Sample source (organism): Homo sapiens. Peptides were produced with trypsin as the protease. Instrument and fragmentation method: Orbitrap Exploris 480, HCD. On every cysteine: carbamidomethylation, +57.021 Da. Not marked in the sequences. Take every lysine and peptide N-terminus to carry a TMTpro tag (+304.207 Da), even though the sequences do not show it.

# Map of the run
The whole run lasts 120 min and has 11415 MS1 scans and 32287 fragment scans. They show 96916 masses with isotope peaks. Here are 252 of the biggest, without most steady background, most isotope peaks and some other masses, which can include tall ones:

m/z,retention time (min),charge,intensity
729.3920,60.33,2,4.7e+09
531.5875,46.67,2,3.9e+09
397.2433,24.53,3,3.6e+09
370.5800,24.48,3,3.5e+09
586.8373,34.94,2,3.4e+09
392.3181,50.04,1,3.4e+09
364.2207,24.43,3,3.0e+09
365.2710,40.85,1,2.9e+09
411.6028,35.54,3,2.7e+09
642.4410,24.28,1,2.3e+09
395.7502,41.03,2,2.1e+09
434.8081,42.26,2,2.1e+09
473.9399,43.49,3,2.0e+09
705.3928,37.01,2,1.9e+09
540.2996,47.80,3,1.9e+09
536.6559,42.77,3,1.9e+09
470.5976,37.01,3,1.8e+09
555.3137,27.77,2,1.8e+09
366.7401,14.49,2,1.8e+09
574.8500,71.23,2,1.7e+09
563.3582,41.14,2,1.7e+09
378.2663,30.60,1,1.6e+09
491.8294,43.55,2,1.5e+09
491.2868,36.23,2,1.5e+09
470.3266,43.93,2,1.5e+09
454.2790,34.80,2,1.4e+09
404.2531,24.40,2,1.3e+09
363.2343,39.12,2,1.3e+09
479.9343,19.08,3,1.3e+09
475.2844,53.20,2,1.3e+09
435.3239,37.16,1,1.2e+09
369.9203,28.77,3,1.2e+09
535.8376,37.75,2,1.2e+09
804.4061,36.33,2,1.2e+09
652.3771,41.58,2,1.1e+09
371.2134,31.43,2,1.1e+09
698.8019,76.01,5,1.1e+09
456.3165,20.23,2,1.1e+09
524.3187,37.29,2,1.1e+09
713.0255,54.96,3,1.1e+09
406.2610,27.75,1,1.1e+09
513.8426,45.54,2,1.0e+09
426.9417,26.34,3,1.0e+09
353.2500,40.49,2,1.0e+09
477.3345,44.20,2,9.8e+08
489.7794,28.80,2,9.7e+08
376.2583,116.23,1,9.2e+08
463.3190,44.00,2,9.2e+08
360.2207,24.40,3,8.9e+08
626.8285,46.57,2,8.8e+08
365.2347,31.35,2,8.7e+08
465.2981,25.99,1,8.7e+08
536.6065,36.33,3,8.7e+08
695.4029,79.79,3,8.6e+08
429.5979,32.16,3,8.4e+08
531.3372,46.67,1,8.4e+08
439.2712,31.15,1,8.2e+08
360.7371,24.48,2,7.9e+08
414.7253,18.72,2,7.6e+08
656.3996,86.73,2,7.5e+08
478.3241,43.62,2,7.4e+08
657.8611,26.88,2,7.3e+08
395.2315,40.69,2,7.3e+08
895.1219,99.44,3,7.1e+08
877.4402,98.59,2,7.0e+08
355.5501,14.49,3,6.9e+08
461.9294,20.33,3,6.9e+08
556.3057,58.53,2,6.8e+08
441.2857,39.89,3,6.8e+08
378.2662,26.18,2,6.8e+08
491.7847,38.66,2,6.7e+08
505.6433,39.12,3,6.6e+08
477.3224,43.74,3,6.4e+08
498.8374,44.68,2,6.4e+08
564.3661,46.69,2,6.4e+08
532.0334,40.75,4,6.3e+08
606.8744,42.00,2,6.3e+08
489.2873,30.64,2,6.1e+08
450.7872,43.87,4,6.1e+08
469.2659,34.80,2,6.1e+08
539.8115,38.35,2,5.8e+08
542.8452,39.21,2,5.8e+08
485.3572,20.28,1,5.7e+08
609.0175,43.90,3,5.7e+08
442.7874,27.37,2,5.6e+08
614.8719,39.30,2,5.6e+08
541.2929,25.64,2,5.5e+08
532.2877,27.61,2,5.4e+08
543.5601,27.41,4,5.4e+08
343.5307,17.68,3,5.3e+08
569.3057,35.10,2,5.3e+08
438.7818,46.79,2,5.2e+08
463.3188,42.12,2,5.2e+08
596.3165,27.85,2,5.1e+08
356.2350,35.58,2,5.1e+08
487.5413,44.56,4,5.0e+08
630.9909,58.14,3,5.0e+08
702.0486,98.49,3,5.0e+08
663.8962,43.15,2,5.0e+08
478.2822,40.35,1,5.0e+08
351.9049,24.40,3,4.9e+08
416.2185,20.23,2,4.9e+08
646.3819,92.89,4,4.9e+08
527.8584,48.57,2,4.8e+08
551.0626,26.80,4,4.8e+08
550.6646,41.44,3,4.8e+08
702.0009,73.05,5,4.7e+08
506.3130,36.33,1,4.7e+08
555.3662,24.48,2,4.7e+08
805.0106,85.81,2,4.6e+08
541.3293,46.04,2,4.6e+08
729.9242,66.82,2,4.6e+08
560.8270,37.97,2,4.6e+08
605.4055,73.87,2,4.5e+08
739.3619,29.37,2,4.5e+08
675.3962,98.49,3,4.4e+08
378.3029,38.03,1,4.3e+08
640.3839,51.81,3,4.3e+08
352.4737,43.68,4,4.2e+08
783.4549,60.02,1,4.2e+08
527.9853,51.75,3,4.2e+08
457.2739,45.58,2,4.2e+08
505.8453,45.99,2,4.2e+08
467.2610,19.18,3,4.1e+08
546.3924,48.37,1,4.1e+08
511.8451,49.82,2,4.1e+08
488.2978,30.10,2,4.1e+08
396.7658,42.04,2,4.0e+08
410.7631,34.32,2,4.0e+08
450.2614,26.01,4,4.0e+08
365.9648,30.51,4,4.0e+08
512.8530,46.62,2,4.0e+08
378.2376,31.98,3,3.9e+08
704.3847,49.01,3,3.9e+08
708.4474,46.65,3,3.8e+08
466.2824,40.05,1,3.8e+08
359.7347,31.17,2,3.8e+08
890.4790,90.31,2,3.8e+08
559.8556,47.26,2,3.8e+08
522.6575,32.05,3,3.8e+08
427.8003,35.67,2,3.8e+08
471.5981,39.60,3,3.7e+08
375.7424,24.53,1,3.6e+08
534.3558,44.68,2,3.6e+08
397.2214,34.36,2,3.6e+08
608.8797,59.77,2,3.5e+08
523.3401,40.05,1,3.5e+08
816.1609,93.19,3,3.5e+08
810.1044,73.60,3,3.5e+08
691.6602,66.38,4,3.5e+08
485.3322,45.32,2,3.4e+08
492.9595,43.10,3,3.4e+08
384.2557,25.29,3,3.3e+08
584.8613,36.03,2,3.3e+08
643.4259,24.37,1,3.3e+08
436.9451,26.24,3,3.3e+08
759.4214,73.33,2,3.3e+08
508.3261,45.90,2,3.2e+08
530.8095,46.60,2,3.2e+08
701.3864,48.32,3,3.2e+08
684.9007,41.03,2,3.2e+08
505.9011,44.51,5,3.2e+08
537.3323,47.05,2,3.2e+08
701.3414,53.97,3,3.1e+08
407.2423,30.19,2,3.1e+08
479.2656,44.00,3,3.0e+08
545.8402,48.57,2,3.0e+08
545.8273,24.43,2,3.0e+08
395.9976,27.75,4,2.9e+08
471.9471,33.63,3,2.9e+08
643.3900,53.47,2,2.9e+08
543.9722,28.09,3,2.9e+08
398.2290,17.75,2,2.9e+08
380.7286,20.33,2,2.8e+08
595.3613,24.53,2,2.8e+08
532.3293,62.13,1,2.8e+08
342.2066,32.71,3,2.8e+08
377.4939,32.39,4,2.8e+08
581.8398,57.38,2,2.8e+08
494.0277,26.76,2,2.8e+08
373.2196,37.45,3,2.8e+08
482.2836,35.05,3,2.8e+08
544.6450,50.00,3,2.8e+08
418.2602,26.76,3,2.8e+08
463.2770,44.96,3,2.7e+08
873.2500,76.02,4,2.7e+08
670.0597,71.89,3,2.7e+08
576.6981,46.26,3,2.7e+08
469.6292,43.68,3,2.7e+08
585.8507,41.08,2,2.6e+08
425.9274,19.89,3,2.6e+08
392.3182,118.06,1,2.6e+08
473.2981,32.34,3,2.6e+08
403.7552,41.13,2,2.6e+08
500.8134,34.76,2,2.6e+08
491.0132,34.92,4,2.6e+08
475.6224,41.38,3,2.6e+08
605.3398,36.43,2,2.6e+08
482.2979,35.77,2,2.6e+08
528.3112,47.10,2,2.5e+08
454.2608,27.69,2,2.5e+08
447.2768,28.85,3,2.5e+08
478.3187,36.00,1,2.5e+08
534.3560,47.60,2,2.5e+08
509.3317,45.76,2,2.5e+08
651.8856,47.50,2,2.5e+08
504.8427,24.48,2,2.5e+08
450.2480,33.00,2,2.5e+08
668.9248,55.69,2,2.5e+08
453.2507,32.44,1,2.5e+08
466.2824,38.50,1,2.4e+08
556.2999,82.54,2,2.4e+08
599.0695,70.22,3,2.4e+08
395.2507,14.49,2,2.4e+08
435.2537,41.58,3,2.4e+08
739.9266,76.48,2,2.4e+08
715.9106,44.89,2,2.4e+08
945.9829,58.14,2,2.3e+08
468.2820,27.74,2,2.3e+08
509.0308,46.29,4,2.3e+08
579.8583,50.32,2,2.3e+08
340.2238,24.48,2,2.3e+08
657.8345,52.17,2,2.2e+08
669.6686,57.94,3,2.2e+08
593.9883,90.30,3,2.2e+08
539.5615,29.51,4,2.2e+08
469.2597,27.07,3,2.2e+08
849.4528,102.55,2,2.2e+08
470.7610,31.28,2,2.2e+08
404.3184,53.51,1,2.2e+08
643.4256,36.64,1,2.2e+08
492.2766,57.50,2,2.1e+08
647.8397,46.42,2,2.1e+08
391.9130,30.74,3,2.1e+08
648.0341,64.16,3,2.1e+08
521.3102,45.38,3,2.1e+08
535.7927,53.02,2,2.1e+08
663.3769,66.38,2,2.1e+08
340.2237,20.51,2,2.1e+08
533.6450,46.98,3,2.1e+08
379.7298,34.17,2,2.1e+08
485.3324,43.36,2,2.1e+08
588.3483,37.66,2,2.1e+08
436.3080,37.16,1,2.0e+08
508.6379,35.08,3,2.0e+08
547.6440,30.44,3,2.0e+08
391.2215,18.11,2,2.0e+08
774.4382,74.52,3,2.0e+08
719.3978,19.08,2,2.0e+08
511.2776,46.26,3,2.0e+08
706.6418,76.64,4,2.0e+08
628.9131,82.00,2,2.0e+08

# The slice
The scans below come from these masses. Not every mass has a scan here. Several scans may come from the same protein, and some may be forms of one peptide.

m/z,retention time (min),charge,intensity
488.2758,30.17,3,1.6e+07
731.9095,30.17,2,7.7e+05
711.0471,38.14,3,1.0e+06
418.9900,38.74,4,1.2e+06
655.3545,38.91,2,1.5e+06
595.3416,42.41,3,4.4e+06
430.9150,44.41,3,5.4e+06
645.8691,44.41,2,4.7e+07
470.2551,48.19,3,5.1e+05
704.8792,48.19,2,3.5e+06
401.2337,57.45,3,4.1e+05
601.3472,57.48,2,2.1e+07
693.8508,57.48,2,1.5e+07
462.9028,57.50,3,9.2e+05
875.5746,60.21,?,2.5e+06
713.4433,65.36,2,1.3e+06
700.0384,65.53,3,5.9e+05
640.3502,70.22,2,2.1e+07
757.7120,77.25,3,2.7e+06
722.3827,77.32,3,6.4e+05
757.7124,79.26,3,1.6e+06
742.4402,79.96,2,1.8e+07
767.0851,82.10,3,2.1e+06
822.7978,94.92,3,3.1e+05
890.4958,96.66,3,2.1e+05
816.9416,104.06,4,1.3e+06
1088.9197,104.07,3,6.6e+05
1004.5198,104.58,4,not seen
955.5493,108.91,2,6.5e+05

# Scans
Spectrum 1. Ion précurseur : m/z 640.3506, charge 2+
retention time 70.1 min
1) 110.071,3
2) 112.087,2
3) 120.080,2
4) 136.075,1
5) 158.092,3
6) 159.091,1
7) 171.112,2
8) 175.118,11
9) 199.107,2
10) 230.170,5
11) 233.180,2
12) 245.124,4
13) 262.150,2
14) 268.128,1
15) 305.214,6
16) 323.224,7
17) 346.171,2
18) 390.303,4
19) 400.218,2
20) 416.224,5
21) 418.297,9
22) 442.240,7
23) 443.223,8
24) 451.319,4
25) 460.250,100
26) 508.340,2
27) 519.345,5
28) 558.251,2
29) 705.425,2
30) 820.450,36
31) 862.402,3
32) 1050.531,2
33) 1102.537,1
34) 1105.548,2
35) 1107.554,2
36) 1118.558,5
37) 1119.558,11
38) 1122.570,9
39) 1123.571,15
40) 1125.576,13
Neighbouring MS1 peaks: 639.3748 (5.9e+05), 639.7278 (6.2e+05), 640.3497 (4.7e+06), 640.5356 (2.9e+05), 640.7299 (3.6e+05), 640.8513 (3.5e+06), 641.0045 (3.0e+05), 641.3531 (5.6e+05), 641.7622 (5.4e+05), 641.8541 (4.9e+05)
Matched peaks: y1 at 175.118; y2 at 262.150; y4 at 460.250; y7 at 862.402; b1 at 418.297; b2 at 519.345; b3 at 705.425; b4 at 820.450; y1-NH3 at 158.092; y2-NH3 at 245.124; y3-NH3 at 346.171; y4-H2O at 442.240; y4-NH3 at 443.223; y5-NH3 at 558.251; a1 at 390.303; internal-PT-CO at 171.112; internal-PT at 199.107; imm. R-NH3 at 112.087; imm. W at 159.091; intact tag at 305.214
Leading candidate: LTWDPTSR (99%)
Protein: Collagen alpha-1(XIV) chain (COL14A1, Q05707)

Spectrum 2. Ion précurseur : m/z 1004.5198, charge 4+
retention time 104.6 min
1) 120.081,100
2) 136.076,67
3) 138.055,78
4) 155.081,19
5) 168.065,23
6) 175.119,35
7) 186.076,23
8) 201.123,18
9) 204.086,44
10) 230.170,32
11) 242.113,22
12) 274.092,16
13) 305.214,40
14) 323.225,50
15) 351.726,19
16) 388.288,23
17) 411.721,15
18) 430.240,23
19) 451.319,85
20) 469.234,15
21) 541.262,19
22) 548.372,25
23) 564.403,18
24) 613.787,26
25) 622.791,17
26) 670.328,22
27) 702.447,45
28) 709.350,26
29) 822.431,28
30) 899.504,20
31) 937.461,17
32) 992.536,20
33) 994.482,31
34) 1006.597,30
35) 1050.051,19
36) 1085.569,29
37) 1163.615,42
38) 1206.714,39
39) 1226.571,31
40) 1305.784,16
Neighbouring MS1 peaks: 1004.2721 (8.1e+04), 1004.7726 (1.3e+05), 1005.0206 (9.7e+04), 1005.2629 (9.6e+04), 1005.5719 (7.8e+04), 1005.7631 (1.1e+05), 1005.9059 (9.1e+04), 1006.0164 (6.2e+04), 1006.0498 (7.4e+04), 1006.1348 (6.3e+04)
Matched peaks: y1 at 175.119; y4 at 430.240; y7 at 1006.597; y9 at 1206.714; y10 at 1305.784; y14²⁺ at 899.504; y16²⁺ at 992.536; y17²⁺ at 1050.051; y18²⁺ at 1085.569; y20²⁺ at 1163.615; b3 at 709.350; b4 at 822.431; b5 at 937.461; b6 at 994.482; b8-H2O at 1226.571; internal-SI at 201.123; imm. F at 120.081; imm. Y at 136.076; intact tag at 305.214
Leading candidate: EM[+15.9949]QLDGYSIFAIGVADADYSELVSIGSKPSAR selected as M+1 (90%)
Protein: Collagen alpha-1(XIV) chain (COL14A1, Q05707)

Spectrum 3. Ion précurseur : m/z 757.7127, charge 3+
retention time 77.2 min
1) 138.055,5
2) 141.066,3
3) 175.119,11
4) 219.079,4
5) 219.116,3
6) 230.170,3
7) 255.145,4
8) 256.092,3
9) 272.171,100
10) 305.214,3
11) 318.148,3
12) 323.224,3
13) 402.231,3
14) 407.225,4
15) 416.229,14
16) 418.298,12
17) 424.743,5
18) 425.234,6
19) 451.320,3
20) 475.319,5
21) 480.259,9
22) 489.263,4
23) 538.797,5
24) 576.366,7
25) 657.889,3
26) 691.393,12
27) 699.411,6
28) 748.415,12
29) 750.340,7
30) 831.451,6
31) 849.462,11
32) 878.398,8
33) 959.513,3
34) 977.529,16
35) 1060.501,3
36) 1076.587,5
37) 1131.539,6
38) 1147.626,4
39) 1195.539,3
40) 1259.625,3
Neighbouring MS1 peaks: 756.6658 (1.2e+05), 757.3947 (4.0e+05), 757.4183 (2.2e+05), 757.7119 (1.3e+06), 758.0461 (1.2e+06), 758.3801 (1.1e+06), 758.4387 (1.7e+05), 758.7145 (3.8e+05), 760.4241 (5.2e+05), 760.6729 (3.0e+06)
Matched peaks: y1 at 175.119; y2 at 272.171; y6 at 750.340; y7 at 878.398; y10 at 1195.539; b1 at 418.298; b2 at 475.319; b3 at 576.366; b4 at 691.393; b5 at 748.415; b6 at 849.462; b7 at 977.529; b8 at 1076.587; b9 at 1147.626; y2-NH3 at 255.145; y9-CH4SO at 1060.501; y10-CH4SO at 1131.539; b6-H2O at 831.451; b7-H2O at 959.513; internal-AM[+15.9949] at 219.079; internal-VAM[+15.9949] at 318.148; intact tag at 305.214
Leading candidate: IGTDGTQVAM[+15.9949]VQFTDDPR (99%)
Protein: Collagen alpha-1(XIV) chain (COL14A1, Q05707)

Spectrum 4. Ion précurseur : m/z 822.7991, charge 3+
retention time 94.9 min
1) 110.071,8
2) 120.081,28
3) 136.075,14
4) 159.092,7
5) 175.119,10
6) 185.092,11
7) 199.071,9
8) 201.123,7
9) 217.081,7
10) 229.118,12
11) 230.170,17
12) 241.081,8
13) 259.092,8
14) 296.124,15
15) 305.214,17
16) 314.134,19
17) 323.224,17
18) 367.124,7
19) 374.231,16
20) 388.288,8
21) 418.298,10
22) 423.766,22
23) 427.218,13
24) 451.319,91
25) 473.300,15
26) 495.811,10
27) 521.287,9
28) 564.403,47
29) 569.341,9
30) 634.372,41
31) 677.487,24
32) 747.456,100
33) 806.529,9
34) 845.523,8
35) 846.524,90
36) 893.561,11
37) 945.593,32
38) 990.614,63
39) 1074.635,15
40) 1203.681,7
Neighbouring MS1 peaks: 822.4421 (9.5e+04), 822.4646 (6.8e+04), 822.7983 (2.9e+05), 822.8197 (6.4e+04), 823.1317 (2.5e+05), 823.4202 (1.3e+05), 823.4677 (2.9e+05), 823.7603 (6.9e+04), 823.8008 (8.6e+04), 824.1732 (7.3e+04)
Matched peaks: y1 at 451.319; y2 at 564.403; y3 at 677.487; y4 at 806.529; y5 at 893.561; y6 at 990.614; y6²⁺ at 495.811; b2 at 521.287; b3 at 634.372; b4 at 747.456; b5 at 846.524; b6 at 945.593; b7 at 1074.635; b8 at 1203.681; internal-PS at 185.092; internal-SE-H2O at 199.071; internal-VE-CO at 201.123; internal-SE at 217.081; internal-VE at 229.118; internal-EE-H2O at 241.081; internal-EE at 259.092; internal-SEP-H2O at 296.124; internal-SEP at 314.134; internal-PSEL at 427.218; intact tag at 305.214
Leading candidate: SELIVVEEGSEPSELIK (99%)
Protein: Scinderin (SCIN, Q9Y6U3)

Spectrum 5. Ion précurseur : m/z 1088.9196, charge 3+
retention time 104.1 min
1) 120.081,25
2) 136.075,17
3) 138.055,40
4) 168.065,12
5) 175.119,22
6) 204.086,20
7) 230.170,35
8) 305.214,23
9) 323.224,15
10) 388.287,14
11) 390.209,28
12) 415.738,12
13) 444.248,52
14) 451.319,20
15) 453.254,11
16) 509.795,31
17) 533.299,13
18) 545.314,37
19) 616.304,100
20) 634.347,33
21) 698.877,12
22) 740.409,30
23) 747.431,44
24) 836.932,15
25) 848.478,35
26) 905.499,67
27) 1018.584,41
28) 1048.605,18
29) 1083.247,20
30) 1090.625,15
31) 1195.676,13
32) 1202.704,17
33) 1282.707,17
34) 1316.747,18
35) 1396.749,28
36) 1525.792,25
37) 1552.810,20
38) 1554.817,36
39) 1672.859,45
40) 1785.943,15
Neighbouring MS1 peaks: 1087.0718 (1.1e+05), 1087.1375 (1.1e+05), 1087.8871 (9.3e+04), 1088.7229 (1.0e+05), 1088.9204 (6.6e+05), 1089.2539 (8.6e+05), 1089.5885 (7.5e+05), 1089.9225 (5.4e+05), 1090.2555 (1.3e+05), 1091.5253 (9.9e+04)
Matched peaks: y1 at 175.119; y4 at 390.209; y6 at 616.304; y7 at 1048.605; y8 at 1195.676; y9 at 1282.707; y10 at 1396.749; y10²⁺ at 698.877; y11 at 1525.792; y12 at 1672.859; y12²⁺ at 836.932; y13 at 1785.943; b3 at 533.299; b4 at 634.347; b5 at 747.431; b6 at 848.478; b7 at 905.499; b8 at 1018.584; b10 at 1202.704; b11 at 1316.747; p-NH3³⁺ at 1083.247; imm. F at 120.081; imm. Y at 136.075; intact tag at 305.214
Leading candidate: GGNTLTGLALNYIFENSFKPEAGSR (99%)
Protein: Collagen alpha-1(XIV) chain (COL14A1, Q05707)

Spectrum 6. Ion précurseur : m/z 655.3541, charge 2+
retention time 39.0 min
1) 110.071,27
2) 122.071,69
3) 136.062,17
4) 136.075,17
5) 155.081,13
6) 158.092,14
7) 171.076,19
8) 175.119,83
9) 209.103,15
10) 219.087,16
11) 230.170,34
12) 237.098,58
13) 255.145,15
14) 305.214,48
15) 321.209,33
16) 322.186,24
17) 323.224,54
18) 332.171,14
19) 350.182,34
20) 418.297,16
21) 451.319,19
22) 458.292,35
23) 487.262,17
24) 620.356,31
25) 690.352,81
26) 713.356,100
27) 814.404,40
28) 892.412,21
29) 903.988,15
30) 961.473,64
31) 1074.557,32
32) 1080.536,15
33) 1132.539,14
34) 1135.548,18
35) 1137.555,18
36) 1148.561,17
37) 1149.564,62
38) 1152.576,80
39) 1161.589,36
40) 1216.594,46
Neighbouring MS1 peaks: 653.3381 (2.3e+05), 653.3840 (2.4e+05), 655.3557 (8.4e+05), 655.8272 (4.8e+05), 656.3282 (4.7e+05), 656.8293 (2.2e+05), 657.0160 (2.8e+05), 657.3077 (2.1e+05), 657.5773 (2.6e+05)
Matched peaks: y1 at 175.119; y7 at 690.352; y9 at 892.412; b1 at 418.297; b3 at 620.356; y1-NH3 at 158.092; intact tag at 305.214
Leading candidate: ISN[+0.9840]VGSNSAR (50%) / other (50%)
Protein: Collagen alpha-1(XIV) chain (COL14A1, Q05707), if the peptide is right

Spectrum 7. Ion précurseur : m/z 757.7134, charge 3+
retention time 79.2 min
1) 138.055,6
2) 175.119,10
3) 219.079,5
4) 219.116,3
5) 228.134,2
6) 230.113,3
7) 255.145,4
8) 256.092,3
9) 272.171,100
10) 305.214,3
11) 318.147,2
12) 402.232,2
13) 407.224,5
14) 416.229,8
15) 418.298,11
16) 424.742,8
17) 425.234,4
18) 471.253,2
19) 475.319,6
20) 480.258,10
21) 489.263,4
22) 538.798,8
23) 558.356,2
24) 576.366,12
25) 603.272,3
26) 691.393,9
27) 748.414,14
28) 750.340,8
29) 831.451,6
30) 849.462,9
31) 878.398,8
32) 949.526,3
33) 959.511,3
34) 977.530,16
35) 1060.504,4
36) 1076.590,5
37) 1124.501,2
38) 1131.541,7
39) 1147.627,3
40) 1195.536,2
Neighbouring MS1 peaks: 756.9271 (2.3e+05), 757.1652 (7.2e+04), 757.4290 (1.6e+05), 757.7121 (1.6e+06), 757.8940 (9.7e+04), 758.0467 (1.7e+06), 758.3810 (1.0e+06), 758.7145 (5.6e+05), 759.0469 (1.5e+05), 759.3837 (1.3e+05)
Same precursor as scan 3, but 2 min later. The peaks in common include scan 3's b6, b8, b9, y1, y2, y6, y7 and y10.
Matched peaks: y1 at 175.119; y2 at 272.171; y5 at 603.272; y6 at 750.340; y7 at 878.398; y9 at 1124.501; y10 at 1195.536; b1 at 418.298; b2 at 475.319; b3 at 576.366; b4 at 691.393; b5 at 748.414; b6 at 849.462; b8 at 1076.590; b9 at 1147.627; y2-NH3 at 255.145; y9-CH4SO at 1060.504; y10-CH4SO at 1131.541; b3-H2O at 558.356; b6-H2O at 831.451; b7-H2O at 959.511; internal-AM[+15.9949] at 219.079; internal-QV at 228.134; internal-TQ at 230.113; internal-VAM[+15.9949] at 318.147; intact tag at 305.214
Leading candidate: IGTDGTQVAM[+15.9949]VQFTDDPR (99%)
Protein: Collagen alpha-1(XIV) chain (COL14A1, Q05707)

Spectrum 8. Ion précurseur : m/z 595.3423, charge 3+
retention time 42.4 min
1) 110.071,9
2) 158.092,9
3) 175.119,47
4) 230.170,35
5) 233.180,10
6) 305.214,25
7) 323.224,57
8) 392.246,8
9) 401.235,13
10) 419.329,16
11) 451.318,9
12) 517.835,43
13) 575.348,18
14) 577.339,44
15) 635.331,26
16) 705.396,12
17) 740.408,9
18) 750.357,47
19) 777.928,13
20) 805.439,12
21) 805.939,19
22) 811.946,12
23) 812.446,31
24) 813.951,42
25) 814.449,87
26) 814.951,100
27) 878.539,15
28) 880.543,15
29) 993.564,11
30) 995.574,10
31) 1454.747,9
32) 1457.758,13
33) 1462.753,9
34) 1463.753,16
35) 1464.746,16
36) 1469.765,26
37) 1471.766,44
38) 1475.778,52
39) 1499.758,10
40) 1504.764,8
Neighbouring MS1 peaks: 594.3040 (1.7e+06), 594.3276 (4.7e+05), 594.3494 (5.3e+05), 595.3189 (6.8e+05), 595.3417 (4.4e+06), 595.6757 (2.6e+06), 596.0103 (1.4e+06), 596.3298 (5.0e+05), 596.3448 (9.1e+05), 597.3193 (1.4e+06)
Matched peaks: no assignments
Leading candidate: unassigned

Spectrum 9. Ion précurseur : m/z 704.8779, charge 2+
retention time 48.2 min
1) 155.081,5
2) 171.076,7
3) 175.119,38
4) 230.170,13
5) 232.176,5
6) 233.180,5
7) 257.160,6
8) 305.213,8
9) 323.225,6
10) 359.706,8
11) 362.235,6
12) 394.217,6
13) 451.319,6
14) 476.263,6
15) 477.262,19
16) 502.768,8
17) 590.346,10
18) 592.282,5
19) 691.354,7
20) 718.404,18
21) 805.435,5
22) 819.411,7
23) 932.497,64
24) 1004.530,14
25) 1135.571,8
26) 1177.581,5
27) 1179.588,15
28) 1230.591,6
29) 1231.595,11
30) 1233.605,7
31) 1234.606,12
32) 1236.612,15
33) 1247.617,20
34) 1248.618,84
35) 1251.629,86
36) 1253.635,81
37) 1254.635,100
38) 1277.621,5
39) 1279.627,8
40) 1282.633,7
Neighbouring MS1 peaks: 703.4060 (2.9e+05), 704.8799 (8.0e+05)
Matched peaks: y1 at 175.119; y4 at 476.263; y6 at 691.354; y7 at 819.411; y8 at 932.497; b1 at 362.235; b2 at 477.262; b3 at 590.346; b4 at 718.404; b5 at 805.435; b7 at 1004.530; b8 at 1135.571; y2-NH3 at 257.160; intact tag at 305.213
Leading candidate: GDLQSQAMVR (99%)
Protein: Collagen alpha-1(XIV) chain (COL14A1, Q05707)

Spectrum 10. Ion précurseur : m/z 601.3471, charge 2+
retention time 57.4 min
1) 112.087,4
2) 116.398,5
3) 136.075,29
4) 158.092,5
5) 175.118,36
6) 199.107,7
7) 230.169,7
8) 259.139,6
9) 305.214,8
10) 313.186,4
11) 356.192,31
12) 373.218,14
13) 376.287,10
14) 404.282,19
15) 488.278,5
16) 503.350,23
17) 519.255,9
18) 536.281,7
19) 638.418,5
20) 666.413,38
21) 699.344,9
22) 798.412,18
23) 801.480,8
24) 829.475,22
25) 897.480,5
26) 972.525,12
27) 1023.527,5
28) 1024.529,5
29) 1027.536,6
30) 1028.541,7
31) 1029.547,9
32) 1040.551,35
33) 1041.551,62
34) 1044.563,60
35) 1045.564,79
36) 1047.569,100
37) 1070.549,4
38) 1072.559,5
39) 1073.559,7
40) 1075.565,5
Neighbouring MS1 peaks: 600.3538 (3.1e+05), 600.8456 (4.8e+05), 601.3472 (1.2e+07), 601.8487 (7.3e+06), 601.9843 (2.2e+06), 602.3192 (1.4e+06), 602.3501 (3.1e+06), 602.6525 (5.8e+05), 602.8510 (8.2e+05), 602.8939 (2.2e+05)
Matched peaks: y1 at 175.118; y3 at 373.218; y4 at 536.281; y5 at 699.344; y6 at 798.412; b1 at 404.282; b2 at 503.350; b3 at 666.413; b4 at 829.475; y1-NH3 at 158.092; y2-NH3 at 259.139; y3-NH3 at 356.192; y4-NH3 at 519.255; a1 at 376.287; a3 at 638.418; a4 at 801.480; imm. R-NH3 at 112.087; imm. Y at 136.075; intact tag at 305.214
Leading candidate: VVYYPTR (99%)
Protein: Collagen alpha-1(XIV) chain (COL14A1, Q05707)

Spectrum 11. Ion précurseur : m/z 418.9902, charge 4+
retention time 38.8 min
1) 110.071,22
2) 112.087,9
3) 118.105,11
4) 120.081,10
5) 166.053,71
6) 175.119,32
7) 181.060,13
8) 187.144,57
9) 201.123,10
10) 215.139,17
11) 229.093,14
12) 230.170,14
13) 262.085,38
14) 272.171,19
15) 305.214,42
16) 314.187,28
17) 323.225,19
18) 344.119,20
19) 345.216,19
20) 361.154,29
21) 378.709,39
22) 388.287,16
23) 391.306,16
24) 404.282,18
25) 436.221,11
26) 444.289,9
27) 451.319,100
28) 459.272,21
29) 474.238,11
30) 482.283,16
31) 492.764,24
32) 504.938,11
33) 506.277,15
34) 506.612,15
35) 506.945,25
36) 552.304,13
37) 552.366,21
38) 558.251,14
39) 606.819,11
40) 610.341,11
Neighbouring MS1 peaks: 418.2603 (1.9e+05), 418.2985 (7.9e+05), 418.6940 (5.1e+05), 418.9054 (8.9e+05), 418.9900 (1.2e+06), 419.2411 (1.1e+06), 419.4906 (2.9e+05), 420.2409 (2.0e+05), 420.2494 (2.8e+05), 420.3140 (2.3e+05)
Matched peaks: y1 at 175.119; y2 at 272.171; y6²⁺ at 314.187; y7²⁺ at 378.709; y8²⁺ at 436.221; y9²⁺ at 492.764; y11²⁺ at 606.819; b3²⁺ at 345.216; b5²⁺ at 459.272; b7²⁺ at 552.304; y4-NH3 at 482.283; y6-NH3 at 610.341; imm. R-NH3 at 112.087; intact tag at 305.214
Leading candidate: RLDIN[+0.9840]EGAARPR (99%)
Protein: EF-hand domain-containing protein D1 (EFHD1, Q9BUP0)

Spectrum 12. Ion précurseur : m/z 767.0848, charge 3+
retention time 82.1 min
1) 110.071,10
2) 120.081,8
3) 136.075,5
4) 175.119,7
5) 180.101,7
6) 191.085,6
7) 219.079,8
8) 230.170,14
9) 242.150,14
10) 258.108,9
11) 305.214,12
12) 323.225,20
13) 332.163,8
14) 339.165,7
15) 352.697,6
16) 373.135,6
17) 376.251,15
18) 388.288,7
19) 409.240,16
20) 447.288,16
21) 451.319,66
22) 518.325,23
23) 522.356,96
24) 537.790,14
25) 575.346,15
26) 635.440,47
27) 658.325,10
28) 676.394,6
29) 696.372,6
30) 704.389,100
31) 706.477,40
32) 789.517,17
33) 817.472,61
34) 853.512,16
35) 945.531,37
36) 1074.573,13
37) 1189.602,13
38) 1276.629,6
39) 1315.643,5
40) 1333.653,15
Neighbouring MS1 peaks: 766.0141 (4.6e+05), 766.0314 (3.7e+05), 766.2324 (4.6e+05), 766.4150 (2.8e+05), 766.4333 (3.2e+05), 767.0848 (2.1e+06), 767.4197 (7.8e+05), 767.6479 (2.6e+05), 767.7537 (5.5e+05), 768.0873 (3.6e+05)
Matched peaks: y1 at 451.319; y2 at 522.356; y3 at 635.440; y4 at 706.477; y5 at 853.512; b1 at 376.251; b2 at 447.288; b3 at 518.325; b4 at 575.346; b5 at 704.389; b6 at 817.472; b7 at 945.531; b8 at 1074.573; b9 at 1189.602; b10 at 1276.629; b11 at 1333.653; y5-CH4SO at 789.517; b11-H2O at 1315.643; a5 at 676.394; internal-M[+15.9949]A-CO at 191.085; internal-M[+15.9949]A at 219.079; internal-LQ at 242.150; internal-QE at 258.108; internal-LM[+15.9949]A at 332.163; internal-QED at 373.135; intact tag at 305.214
Leading candidate: AAAGELQEDSGLM[+15.9949]ALAK (99%)
Protein: EF-hand domain-containing protein D1 (EFHD1, Q9BUP0)

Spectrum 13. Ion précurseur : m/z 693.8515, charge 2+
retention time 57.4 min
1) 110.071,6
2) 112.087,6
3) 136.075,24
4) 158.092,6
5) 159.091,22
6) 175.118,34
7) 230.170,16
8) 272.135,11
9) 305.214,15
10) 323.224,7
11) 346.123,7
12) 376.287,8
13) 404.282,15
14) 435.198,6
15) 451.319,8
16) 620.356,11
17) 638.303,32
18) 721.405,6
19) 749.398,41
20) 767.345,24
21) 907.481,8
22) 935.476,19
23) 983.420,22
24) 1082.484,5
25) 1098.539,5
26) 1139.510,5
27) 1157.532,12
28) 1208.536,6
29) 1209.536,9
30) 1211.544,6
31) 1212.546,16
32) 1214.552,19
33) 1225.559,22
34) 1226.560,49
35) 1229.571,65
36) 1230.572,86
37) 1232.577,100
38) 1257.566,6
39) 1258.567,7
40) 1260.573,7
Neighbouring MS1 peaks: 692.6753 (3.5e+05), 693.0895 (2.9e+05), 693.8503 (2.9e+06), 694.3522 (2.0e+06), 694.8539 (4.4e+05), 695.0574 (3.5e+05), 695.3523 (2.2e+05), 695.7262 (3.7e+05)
Matched peaks: y1 at 175.118; y4 at 638.303; y5 at 767.345; y7 at 983.420; b1 at 404.282; b3 at 620.356; b4 at 749.398; b5 at 935.476; b6 at 1098.539; y1-NH3 at 158.092; y2-NH3 at 272.135; y3-NH3 at 435.198; a1 at 376.287; a4 at 721.405; a5 at 907.481; internal-SEE at 346.123; imm. R-NH3 at 112.087; imm. Y at 136.075; imm. W at 159.091; intact tag at 305.214
Leading candidate: VSEEWYNR (99%)
Protein: Collagen alpha-1(XIV) chain (COL14A1, Q05707)

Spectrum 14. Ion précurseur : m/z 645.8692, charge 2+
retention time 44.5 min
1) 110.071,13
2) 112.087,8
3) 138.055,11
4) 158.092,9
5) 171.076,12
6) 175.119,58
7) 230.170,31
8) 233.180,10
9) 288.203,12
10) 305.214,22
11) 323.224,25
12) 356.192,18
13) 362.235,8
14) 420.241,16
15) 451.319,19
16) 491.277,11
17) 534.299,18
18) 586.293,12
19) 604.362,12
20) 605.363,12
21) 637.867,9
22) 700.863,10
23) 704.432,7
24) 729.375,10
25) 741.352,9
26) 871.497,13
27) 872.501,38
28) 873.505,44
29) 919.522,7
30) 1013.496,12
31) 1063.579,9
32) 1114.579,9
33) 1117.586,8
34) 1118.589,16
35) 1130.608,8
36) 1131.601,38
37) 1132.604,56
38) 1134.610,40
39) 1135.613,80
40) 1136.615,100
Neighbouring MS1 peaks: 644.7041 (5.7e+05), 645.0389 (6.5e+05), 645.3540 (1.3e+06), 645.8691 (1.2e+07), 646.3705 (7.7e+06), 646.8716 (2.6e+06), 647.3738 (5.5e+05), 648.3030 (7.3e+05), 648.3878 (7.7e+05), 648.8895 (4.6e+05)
Matched peaks: y1 at 175.119; y8 at 871.497; b1 at 420.241; b2 at 491.277; b3 at 604.362; y1-NH3 at 158.092; y3-NH3 at 356.192; imm. R-NH3 at 112.087; intact tag at 305.214
Leading candidate: DALVSQPTR (95%)
Protein: Collagen alpha-1(XIV) chain (COL14A1, Q05707)

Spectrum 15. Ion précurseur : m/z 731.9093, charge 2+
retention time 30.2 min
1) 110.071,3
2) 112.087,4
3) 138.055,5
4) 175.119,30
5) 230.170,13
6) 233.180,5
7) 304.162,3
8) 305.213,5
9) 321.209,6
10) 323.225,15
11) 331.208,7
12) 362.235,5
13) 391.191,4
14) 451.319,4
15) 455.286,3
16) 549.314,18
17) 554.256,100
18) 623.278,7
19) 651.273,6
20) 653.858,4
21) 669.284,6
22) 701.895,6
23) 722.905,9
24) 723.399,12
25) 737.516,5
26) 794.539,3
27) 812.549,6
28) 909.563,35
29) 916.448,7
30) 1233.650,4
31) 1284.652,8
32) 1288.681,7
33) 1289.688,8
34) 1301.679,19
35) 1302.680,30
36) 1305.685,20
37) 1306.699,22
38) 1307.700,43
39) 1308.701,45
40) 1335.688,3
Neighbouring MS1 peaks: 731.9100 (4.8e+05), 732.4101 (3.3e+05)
Matched peaks: y1 at 175.119; y2 at 304.162; y3 at 391.191; y4 at 554.256; y5 at 669.284; b1 at 737.516; b2 at 794.539; b3 at 909.563; y5-H2O at 651.273; p-H2O²⁺ at 722.905; p-NH3²⁺ at 723.399; imm. R-NH3 at 112.087; intact tag at 305.213
Leading candidate: KGN[+0.9840]YSER (99%)
Protein: Histone H2A type 1-D (H2AC7, P20671) (or a close relative)

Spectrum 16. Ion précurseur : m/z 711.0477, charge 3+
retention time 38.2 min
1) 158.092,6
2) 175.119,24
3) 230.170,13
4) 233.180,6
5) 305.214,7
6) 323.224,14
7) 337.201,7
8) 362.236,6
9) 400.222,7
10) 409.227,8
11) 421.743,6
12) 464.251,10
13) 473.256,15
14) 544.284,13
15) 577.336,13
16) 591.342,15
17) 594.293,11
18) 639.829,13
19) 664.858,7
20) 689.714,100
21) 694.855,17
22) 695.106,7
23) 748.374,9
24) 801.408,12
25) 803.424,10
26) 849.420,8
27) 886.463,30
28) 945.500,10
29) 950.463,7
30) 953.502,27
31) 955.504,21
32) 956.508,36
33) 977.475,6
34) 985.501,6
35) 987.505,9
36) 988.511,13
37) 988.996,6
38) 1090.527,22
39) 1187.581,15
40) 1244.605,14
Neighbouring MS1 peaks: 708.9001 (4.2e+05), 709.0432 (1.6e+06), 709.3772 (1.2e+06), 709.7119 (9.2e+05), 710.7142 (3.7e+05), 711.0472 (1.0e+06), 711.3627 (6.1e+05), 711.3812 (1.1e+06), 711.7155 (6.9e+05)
Matched peaks: y1 at 175.119; y5 at 577.336; y7 at 803.424; y8 at 950.463; b1 at 362.236; b6²⁺ at 591.342; b7²⁺ at 664.858; y1-NH3 at 158.092; y8-CH4SO at 886.463; p-CH4SO³⁺ at 689.714; intact tag at 305.214
Leading candidate: GKNASDM[+15.9949]PETITSR (90%)
Protein: Signal peptide peptidase (HM13, Q8TCT9)

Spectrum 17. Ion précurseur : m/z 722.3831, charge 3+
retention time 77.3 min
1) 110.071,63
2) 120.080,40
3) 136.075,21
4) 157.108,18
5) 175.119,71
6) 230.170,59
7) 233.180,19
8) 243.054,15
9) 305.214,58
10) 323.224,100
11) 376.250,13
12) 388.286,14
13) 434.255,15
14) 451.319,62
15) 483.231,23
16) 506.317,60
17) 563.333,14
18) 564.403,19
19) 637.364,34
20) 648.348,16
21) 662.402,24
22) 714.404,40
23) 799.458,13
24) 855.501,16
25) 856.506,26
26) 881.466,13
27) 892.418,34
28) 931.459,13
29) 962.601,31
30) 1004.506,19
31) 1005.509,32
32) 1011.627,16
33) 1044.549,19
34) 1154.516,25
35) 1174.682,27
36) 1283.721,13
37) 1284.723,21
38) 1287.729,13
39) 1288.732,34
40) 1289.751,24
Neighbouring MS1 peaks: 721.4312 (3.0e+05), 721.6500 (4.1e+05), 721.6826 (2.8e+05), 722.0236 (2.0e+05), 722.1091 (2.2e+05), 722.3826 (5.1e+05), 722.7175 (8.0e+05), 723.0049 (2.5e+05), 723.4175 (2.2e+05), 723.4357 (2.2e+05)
Matched peaks: y1 at 175.119; y6 at 1011.627; y6²⁺ at 506.317; y8²⁺ at 637.364; b1 at 434.255; b3 at 648.348; b5 at 892.418; b7 at 1154.516; y1-H2O at 157.108; imm. F at 120.080; intact tag at 305.214
Leading candidate: EVDEDFDGKLSFR (90%)
Protein: EF-hand domain-containing protein D1 (EFHD1, Q9BUP0)

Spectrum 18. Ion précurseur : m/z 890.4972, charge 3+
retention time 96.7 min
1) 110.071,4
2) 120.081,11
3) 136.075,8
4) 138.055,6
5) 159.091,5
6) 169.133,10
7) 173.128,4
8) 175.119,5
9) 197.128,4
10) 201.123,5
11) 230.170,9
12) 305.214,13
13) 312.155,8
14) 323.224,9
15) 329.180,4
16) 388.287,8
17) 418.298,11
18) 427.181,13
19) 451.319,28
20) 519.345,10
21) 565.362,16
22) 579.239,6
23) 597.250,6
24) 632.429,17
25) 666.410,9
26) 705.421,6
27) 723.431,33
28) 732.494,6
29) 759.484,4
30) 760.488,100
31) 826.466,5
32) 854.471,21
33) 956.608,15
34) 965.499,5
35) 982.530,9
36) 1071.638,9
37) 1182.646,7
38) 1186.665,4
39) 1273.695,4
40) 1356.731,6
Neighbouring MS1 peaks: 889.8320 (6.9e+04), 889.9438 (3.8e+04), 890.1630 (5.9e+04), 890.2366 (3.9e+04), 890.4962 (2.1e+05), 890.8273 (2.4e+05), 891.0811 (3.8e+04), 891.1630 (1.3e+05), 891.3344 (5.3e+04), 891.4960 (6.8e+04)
Matched peaks: y1 at 451.319; y2 at 565.362; y3 at 666.410; y4 at 723.431; y5 at 854.471; y6 at 982.530; y8 at 1182.646; b1 at 418.298; b2 at 519.345; b3 at 632.429; b4 at 760.488; b6 at 956.608; b7 at 1071.638; y4-H2O at 705.421; y6-NH3 at 965.499; b10-NH3 at 1356.731; a4 at 732.494; internal-PV-CO at 169.133; internal-IS-CO at 173.128; internal-PV at 197.128; internal-IS at 201.123; internal-PVD at 312.155; internal-SLQ at 329.180; intact tag at 305.214
Leading candidate: LTLQPVDNSTISLQMGTNK selected as M+1 (65%) / LTLQPVDN[+0.9840]STISLQMGTNK (25%)
Either deamidation, or the instrument picked a heavier isotope.
Protein: Calponin-3 (CNN3, Q15417)

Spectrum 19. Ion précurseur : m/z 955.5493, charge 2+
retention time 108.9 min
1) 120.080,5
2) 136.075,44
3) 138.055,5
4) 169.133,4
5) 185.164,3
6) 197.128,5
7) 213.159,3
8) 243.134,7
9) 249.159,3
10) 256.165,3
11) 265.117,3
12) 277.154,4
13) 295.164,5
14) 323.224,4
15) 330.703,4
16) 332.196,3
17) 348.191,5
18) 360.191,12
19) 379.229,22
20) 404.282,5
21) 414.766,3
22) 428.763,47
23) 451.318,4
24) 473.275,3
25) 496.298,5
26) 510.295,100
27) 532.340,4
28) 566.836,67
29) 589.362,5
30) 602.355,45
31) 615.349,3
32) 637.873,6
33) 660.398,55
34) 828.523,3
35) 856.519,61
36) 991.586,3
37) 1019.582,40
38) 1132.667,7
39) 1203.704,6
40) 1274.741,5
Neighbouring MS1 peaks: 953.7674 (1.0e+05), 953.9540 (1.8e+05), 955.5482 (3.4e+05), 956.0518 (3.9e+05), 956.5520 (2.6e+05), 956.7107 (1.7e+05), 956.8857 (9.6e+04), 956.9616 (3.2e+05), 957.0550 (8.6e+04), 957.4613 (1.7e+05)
Matched peaks: y2 at 295.164; b1 at 404.282; b3 at 532.340; b4 at 589.362; b5 at 660.398; b7 at 856.519; b8 at 1019.582; b9 at 1132.667; b10 at 1203.704; b11 at 1274.741; y2-H2O at 277.154; a7 at 828.523; a8 at 991.586; internal-LAA at 256.165; internal-YLA at 348.191; internal-PVY at 360.191; internal-PVYL at 473.275; internal-PVYLAA at 615.349; imm. Y at 136.075
Leading candidate: VGAGAPVYLAAVLEYL (99%)
Protein: Histone H2A type 1-D (H2AC7, P20671) (or a close relative)

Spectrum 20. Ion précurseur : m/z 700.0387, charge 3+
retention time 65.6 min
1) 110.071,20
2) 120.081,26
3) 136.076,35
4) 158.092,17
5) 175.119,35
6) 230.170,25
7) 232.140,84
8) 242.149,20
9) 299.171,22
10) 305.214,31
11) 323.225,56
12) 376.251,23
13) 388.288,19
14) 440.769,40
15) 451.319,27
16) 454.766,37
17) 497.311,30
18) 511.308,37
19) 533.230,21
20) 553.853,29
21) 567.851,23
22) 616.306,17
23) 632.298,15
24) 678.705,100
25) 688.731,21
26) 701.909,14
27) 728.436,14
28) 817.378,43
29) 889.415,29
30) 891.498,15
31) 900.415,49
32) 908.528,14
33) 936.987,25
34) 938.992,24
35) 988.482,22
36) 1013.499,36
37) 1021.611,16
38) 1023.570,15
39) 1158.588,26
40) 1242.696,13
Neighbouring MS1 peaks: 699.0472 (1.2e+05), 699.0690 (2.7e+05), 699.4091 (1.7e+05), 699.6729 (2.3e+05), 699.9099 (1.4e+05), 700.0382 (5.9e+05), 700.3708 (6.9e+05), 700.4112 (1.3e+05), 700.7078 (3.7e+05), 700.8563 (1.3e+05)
Matched peaks: y1 at 175.119; y2 at 232.140; y5 at 533.230; y6 at 632.298; y8 at 817.378; b5 at 908.528; b5²⁺ at 454.766; b6 at 1021.611; b6²⁺ at 511.308; b7²⁺ at 567.851; y1-NH3 at 158.092; y9-CH4SO at 900.415; y10-CH4SO at 1013.499; b4-NH3 at 728.436; b5-NH3 at 891.498; p-CH4SO³⁺ at 678.705; imm. Y at 136.076; intact tag at 305.214
Leading candidate: RGLNYIIM[+15.9949]GQVGEDGR (99%)
Protein: Procollagen C-endopeptidase enhancer 2 (PCOLCE2, Q9UKZ9)

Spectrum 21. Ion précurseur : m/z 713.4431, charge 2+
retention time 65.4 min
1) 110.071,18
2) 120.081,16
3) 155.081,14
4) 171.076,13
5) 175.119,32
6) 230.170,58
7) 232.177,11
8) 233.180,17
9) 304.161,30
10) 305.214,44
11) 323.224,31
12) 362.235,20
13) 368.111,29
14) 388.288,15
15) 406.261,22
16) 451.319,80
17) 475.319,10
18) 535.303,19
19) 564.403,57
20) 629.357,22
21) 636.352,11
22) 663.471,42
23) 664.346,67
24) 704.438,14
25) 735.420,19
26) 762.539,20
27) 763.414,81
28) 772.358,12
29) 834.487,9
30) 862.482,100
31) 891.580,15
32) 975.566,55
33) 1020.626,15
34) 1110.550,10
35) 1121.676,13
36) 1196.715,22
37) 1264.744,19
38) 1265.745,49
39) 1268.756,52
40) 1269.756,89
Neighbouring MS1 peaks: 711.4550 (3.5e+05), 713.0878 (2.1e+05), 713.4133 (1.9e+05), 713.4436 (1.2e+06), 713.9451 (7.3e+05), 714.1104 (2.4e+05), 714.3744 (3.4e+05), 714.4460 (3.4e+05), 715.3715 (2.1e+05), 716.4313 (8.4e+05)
Matched peaks: y1 at 451.319; y2 at 564.403; y3 at 663.471; y4 at 762.539; y5 at 891.580; y6 at 1020.626; b1 at 406.261; b2 at 535.303; b3 at 664.346; b4 at 763.414; b5 at 862.482; b6 at 975.566; a3 at 636.352; a4 at 735.420; a5 at 834.487; p-H2O²⁺ at 704.438; intact tag at 305.214
Leading candidate: TEEVVLK (99%)
Protein: Collagen alpha-1(XIV) chain (COL14A1, Q05707) (or a close relative)

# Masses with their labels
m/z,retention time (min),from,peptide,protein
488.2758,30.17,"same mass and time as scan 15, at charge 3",KGN[+0.9840]YSER,H2AC7 (or a close relative)
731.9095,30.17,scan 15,KGN[+0.9840]YSER,H2AC7 (or a close relative)
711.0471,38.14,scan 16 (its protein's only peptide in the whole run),GKNASDM[+15.9949]PETITSR,HM13 (rests on one peptide)
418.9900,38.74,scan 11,RLDIN[+0.9840]EGAARPR,EFHD1
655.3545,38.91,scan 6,ISN[+0.9840]VGSNSAR (only a guess),"COL14A1, if the peptide is right"
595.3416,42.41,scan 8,unlabelled,-
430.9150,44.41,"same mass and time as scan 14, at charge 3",DALVSQPTR,COL14A1
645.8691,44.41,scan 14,DALVSQPTR,COL14A1
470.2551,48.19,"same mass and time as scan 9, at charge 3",GDLQSQAMVR,COL14A1
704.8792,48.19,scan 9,GDLQSQAMVR,COL14A1
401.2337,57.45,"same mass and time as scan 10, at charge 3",VVYYPTR,COL14A1
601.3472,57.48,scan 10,VVYYPTR,COL14A1
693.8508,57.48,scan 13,VSEEWYNR,COL14A1
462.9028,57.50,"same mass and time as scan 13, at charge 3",VSEEWYNR,COL14A1
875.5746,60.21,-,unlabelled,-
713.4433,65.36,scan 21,TEEVVLK,COL14A1 (or a close relative)
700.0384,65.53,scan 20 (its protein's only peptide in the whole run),RGLNYIIM[+15.9949]GQVGEDGR,PCOLCE2 (rests on one peptide)
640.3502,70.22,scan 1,LTWDPTSR,COL14A1
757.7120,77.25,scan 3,IGTDGTQVAM[+15.9949]VQFTDDPR,COL14A1
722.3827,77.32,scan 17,EVDEDFDGKLSFR,EFHD1
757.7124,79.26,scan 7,IGTDGTQVAM[+15.9949]VQFTDDPR,COL14A1
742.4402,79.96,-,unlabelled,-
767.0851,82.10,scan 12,AAAGELQEDSGLM[+15.9949]ALAK,EFHD1
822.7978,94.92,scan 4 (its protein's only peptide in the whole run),SELIVVEEGSEPSELIK,SCIN (rests on one peptide)
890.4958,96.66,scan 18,LTLQPVDNSTISLQMGTNK selected as M+1 (uncertain),CNN3
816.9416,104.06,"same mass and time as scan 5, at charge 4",GGNTLTGLALNYIFENSFKPEAGSR,COL14A1
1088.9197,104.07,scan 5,GGNTLTGLALNYIFENSFKPEAGSR,COL14A1
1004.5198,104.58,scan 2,EM[+15.9949]QLDGYSIFAIGVADADYSELVSIGSKPSAR selected as M+1,COL14A1
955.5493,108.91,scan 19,VGAGAPVYLAAVLEYL,H2AC7 (or a close relative)

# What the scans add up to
- Scans 1, 2, 3, 5, 7, 9, 10, 13, 14 and 21: 9 peptides of Collagen alpha-1(XIV) chain (COL14A1, Q05707). These scans cover residues 232-256, 385-391, 553-560, 666-672, 837-844, 1065-1082, 1156-1187, 1267-1275 and 1608-1617 of its 1796 residues. 1 of the peptides could also come from a close relative. Scan 6 may belong here too.
- Scans 11, 12 and 17: 3 peptides of EF-hand domain-containing protein D1 (EFHD1, Q9BUP0). These scans cover residues 62-73, 137-149 and 158-174 of its 239 residues.
- Scans 15 and 19: 2 peptides of Histone H2A type 1-D (H2AC7, P20671). These scans cover residues 37-59 of its 130 residues. Each could also come from a close relative.